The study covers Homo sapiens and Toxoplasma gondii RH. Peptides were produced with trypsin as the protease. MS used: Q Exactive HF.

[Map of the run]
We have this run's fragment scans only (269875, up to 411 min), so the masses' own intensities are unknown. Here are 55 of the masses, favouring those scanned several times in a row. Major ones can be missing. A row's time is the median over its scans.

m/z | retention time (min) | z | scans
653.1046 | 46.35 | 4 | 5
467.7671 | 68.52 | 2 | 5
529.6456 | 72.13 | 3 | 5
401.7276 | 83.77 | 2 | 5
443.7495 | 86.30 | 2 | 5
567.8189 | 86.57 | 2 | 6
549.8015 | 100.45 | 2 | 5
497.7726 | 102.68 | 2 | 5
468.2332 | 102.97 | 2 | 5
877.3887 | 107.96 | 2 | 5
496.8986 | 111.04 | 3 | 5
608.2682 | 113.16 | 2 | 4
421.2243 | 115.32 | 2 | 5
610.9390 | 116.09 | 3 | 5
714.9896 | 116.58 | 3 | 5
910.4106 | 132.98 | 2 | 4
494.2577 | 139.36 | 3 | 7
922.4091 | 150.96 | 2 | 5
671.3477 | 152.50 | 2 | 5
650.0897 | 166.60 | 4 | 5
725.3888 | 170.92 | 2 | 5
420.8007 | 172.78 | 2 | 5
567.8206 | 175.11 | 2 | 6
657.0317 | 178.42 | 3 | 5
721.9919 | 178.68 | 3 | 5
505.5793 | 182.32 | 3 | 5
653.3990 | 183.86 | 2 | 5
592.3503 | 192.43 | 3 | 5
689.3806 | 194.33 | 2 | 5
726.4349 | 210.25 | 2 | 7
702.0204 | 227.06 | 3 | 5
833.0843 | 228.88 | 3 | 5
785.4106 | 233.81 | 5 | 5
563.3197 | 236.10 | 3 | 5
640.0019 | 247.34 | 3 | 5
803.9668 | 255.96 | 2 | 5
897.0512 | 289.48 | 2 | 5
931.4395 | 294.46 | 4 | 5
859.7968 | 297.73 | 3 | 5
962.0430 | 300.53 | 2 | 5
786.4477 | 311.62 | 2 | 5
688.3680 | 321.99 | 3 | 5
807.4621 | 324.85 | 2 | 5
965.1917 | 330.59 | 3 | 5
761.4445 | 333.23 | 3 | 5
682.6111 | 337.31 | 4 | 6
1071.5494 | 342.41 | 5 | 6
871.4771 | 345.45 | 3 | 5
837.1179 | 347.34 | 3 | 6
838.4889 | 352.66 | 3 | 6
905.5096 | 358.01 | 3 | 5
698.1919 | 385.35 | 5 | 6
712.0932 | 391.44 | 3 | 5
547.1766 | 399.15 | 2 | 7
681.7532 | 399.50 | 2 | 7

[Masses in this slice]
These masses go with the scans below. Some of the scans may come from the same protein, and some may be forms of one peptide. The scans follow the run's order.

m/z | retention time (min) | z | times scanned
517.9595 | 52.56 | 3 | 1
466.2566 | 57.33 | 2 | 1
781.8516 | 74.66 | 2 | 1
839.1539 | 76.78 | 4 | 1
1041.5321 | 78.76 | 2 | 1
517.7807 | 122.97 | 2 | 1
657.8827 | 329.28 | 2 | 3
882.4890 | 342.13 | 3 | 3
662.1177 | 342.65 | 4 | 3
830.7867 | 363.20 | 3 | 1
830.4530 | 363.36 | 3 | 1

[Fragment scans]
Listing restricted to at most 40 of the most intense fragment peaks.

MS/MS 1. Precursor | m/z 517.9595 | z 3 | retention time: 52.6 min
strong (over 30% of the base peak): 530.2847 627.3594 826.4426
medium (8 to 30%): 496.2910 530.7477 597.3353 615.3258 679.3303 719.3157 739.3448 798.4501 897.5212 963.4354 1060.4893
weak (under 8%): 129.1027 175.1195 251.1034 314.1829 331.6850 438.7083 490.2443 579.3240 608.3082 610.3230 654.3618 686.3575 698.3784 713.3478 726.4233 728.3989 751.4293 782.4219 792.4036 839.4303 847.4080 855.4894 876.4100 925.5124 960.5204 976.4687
Candidates:
- RLPETTQVPGQAVR [probable]
From: Helicase associated domain (Ha2) protein (TGRH88_008120, A0A7J6KEY8, Toxoplasma gondii)
Assignments:
627.3594  y6
826.4426  b7
897.5212  a8
798.4501  a7
597.3353  b5
496.2910  b4
698.3784  b6
579.3240  b5-H2O
726.4233  y7
925.5124  b8
175.1195  y1
314.1829  y6 2+
Likely also present: ETVSAPSHMTC[Carbamidomethyl]LSK [z=3] - y5 608.3082, y6 739.3448, y7 876.4100, y8 963.4354, y9 1060.4893

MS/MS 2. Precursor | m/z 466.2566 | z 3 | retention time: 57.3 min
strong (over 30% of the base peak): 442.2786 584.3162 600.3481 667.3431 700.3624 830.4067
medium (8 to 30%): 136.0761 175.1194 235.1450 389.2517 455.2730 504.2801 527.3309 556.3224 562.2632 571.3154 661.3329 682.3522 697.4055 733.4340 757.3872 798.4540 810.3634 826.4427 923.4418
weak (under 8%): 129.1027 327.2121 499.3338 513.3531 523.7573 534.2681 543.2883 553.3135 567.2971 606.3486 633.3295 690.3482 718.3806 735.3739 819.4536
Candidates:
- RVAQELEEPLGR [confident]
From: Helicase associated domain (Ha2) protein (TGRH88_008120, A0A7J6KEY8, Toxoplasma gondii)
Assignments:
584.3162  b5
700.3624  y6
442.2786  y4
571.3154  y5
556.3224  a5
826.4427  b7
697.4055  b6
455.2730  b4
175.1194  y1
682.3522  y6-H2O
553.3135  y5-H2O
327.2121  b3

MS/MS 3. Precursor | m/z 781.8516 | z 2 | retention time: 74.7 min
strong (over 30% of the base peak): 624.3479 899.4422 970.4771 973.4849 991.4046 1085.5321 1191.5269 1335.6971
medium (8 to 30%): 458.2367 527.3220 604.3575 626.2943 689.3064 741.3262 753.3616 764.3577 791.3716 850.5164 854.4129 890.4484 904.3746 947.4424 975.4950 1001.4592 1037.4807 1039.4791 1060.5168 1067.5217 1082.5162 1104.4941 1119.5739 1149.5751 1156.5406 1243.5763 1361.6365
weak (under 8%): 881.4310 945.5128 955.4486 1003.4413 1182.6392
Candidates:
- DGFSADAPLC[Carbamidomethyl]APADR [probable]
From: Helicase associated domain (Ha2) protein (TGRH88_008120, A0A7J6KEY8, Toxoplasma gondii)
Assignments:
899.4422  y8
970.4771  y9
1243.5763  y12
1156.5406  y11
689.3064  y6
458.2367  y4
881.4310  y8-H2O
Likely also present: SLGLSLSGGDQEDAGR [z=2] - y9 904.3746, y10 991.4046, y11 1104.4941, y12 1191.5269, y14 1361.6365

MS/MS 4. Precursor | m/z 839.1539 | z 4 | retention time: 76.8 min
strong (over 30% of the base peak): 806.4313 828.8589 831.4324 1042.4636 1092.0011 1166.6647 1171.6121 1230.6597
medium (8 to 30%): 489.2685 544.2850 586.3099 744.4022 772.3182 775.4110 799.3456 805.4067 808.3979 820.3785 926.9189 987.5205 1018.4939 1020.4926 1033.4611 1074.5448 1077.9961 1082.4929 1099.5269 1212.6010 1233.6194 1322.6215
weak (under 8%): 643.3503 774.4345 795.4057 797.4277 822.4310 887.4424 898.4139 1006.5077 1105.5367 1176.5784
Candidates:
- KGSAPDDGDNDREDALPVSSGVPSGVSTVPTGGGR [probable]
From: Helicase associated domain (Ha2) protein (TGRH88_008120, A0A7J6KEY8, Toxoplasma gondii)
Assignments:
1171.6121  y13
828.8589  b16 2+
1042.4636  b21 2+
1092.0011  b22 2+
831.4324  y9
544.2850  y6
1033.4611  b21-H2O 2+
926.9189  b18 2+
987.5205  y11
1074.5448  y12
772.3182  b15 2+
744.4022  y8
586.3099  y13 2+
643.3503  y7

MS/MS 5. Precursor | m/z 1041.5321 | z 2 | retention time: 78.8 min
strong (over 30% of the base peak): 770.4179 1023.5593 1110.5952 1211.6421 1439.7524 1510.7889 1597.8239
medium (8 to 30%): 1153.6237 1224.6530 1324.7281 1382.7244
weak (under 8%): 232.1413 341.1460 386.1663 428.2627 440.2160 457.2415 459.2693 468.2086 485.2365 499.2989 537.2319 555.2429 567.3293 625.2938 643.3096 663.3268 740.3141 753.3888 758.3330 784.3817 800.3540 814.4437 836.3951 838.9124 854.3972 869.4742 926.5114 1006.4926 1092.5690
Candidates:
- AEANVSADLTSPGVPSSAPVGR [confident]
From: Helicase associated domain (Ha2) protein (TGRH88_008120, A0A7J6KEY8, Toxoplasma gondii)
Assignments:
1023.5593  y11
1597.8239  y17
770.4179  y8
1211.6421  y13
1110.5952  y12
1439.7524  y15
1510.7889  y16
1324.7281  y14
428.2627  y4
485.2365  b5
926.5114  y10
386.1663  b4
758.3330  b8
753.3888  y8-NH3
468.2086  b5-NH3
457.2415  a5
555.2429  b6-NH3
854.3972  b9-NH3
440.2160  PSSAP internal
232.1413  y2
643.3096  b7
625.2938  b7-H2O
499.2989  y5

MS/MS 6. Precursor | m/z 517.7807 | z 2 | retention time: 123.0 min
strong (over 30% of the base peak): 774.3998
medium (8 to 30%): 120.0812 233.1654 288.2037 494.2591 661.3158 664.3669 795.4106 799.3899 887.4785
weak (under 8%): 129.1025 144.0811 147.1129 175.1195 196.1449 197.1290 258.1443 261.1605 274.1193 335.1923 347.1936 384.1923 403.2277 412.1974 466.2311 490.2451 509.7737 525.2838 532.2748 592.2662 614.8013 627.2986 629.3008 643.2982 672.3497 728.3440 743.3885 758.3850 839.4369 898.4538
Candidates:
- FLLEEDLR [confident]
From: Helicase associated domain (Ha2) protein (TGRH88_008120, A0A7J6KEY8, Toxoplasma gondii)
Assignments:
774.3998  y6
661.3158  y5
288.2037  y2
887.4785  y7
233.1654  a2
120.0812  imm F
532.2748  y4
261.1605  b2
175.1195  y1
403.2277  y3
Likely also present: QLMGIFAEK [z=2] - y1 147.1129, y3 347.1936, y4 494.2591, y6 664.3669, y7 795.4106

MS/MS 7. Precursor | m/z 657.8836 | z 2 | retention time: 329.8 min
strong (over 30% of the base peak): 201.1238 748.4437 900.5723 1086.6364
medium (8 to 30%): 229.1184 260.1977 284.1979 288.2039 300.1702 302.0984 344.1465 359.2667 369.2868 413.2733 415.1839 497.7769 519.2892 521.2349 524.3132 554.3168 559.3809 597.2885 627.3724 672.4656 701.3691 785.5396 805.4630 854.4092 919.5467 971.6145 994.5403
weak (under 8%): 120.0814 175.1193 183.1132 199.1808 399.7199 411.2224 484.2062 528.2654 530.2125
Candidates:
- DLDADLLSLVLK [confident]
From: Helicase associated domain (Ha2) protein (TGRH88_008120, A0A7J6KEY8, Toxoplasma gondii)
Assignments:
1086.6364  y10
201.1238  a2
900.5723  y8
672.4656  y6
971.6145  y9
785.5396  y7
344.1465  b3
559.3809  y5
229.1184  b2
302.0984  DAD internal
415.1839  b4
260.1977  y2
413.2733  LSLV internal
359.2667  y3
530.2125  b5

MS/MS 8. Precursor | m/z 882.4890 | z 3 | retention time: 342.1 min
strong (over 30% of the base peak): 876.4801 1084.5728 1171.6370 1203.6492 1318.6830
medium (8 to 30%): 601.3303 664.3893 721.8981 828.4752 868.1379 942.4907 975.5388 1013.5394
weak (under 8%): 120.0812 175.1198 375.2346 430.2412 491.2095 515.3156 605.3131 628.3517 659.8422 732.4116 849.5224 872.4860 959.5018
Candidates:
- RFPVQSLFLDDLLAATTRPESLR [probable]
From: Helicase associated domain (Ha2) protein (TGRH88_008120, A0A7J6KEY8, Toxoplasma gondii)
Assignments:
1318.6830  b11
876.4801  parent-H2O 3+
1084.5728  y10-NH3
1203.6492  b10
1171.6370  y21 2+
1013.5394  y9-NH3
664.3893  y12 2+
721.8981  y13 2+
828.4752  b7
601.3303  y5
975.5388  b8
942.4907  y8-NH3
375.2346  y3
659.8422  b11 2+
628.3517  b5
175.1198  y1
120.0812  imm F
491.2095  FLDD internal
430.2412  ATTR internal

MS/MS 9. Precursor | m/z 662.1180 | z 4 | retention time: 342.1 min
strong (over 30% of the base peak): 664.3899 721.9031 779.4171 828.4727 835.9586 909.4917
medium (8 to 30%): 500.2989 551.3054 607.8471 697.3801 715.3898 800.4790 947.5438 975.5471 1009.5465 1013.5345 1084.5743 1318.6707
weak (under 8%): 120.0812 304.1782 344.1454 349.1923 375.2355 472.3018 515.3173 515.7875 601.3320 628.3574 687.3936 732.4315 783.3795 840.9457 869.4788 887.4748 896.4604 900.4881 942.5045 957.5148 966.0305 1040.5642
Same neutral mass as scan 8, in a different charge state and at about the same time. Recurring here: that scan's b5, b7, b8, b11, y3, y5, y12 2+ and y13 2+.
Candidates:
- RFPVQSLFLDDLLAATTRPESLR [confident]
From: Helicase associated domain (Ha2) protein (TGRH88_008120, A0A7J6KEY8, Toxoplasma gondii)
Assignments:
909.4917  y16 2+
779.4171  y14 2+
835.9586  y15 2+
721.9031  y13 2+
828.4727  b7
664.3899  y12 2+
975.5471  b8
715.3898  b6
607.8471  y11 2+
697.3801  b6-H2O
1009.5465  y18 2+
551.3054  y10 2+
1084.5743  y10-NH3
800.4790  a7
1318.6707  b11
947.5438  a8
500.2989  b4
1013.5345  y9-NH3
628.3574  b5
966.0305  y17 2+
687.3936  a6
601.3320  y5
942.5045  y8-NH3
349.1923  b6-H2O 2+
515.7875  y9 2+
900.4881  y16-H2O 2+
344.1454  LDD internal
472.3018  a4
120.0812  imm F
304.1782  b2
375.2355  y3

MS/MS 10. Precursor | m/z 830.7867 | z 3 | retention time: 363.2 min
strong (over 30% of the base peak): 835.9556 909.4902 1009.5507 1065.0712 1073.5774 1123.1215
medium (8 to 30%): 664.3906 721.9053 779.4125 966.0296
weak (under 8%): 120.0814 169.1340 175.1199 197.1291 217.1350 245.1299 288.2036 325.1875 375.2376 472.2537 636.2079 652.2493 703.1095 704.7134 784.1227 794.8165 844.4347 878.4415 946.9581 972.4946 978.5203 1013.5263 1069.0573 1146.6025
Candidates:
- FPVQSLFLDDLLAATTRPESLR selected as M+1 [confident]
From: Helicase associated domain (Ha2) protein (TGRH88_008120, A0A7J6KEY8, Toxoplasma gondii)
Assignments:
1009.5507  y18 2+
909.4902  y16 2+
1073.5774  y19 2+
1123.1215  y20 2+
1065.0712  y19-NH3 2+
835.9556  y15 2+
721.9053  y13 2+
664.3906  y12 2+
966.0296  y17 2+
779.4125  y14 2+
1013.5263  y9-NH3
325.1875  PVQ internal
245.1299  b2
472.2537  b4
120.0814  imm F
169.1340  PV-CO internal
217.1350  a2
175.1199  y1
197.1291  PV internal
288.2036  y2
375.2376  y3

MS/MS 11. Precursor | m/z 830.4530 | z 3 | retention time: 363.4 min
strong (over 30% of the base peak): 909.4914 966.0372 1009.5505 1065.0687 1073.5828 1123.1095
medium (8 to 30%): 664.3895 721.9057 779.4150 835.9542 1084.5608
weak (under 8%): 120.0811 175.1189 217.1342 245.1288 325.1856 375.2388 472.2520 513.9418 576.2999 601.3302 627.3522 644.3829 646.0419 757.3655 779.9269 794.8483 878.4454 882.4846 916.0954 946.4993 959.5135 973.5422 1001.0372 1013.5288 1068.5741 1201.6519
Compared with scan 9, this peptide measures about 156.11 Da lighter. Recurring here: scan 9's y5, y12 2+, y13 2+, y14 2+, y15 2+, y16 2+, y17 2+ and y18 2+. Shifted by that mass: that scan's b5 to 472.2520 (b4 here).
Candidates:
- FPVQSLFLDDLLAATTRPESLR [confident]
From: Helicase associated domain (Ha2) protein (TGRH88_008120, A0A7J6KEY8, Toxoplasma gondii)
Assignments:
1009.5505  y18 2+
1073.5828  y19 2+
909.4914  y16 2+
1123.1095  y20 2+
1065.0687  y19-NH3 2+
966.0372  y17 2+
835.9542  y15 2+
664.3895  y12 2+
721.9057  y13 2+
1084.5608  y10-NH3
779.4150  y14 2+
1001.0372  y18-NH3 2+
1013.5288  y9-NH3
325.1856  PVQ internal
959.5135  y8
601.3302  y5
245.1288  b2
217.1342  a2
472.2520  b4
175.1189  y1
120.0811  imm F
375.2388  y3

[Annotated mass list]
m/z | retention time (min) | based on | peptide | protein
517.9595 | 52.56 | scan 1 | RLPETTQVPGQAVR | Helicase associated domain (Ha2) protein (A0A7J6KEY8)
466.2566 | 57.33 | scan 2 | RVAQELEEPLGR | Helicase associated domain (Ha2) protein (A0A7J6KEY8)
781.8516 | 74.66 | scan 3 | DGFSADAPLC[Carbamidomethyl]APADR | Helicase associated domain (Ha2) protein (A0A7J6KEY8)
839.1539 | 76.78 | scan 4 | KGSAPDDGDNDREDALPVSSGVPSGVSTVPTGGGR | Helicase associated domain (Ha2) protein (A0A7J6KEY8)
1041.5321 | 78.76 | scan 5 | AEANVSADLTSPGVPSSAPVGR | Helicase associated domain (Ha2) protein (A0A7J6KEY8)
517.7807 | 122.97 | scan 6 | FLLEEDLR | Helicase associated domain (Ha2) protein (A0A7J6KEY8)
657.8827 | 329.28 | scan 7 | DLDADLLSLVLK | Helicase associated domain (Ha2) protein (A0A7J6KEY8)
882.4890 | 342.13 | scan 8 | RFPVQSLFLDDLLAATTRPESLR | Helicase associated domain (Ha2) protein (A0A7J6KEY8)
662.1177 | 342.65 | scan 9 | RFPVQSLFLDDLLAATTRPESLR | Helicase associated domain (Ha2) protein (A0A7J6KEY8)
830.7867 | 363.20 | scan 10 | FPVQSLFLDDLLAATTRPESLR selected as M+1 | Helicase associated domain (Ha2) protein (A0A7J6KEY8)
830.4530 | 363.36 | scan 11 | FPVQSLFLDDLLAATTRPESLR | Helicase associated domain (Ha2) protein (A0A7J6KEY8)

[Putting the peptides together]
- Scans 1, 2, 3, 4, 5, 6, 7, 8, 9, 10 and 11: 9 peptides of Helicase associated domain (Ha2) protein (TGRH88_008120, A0A7J6KEY8, Toxoplasma gondii). These scans cover residues 26-62, 96-130, 167-180, 317-324, 362-373, 425-436 and 480-502 of its 2234 residues.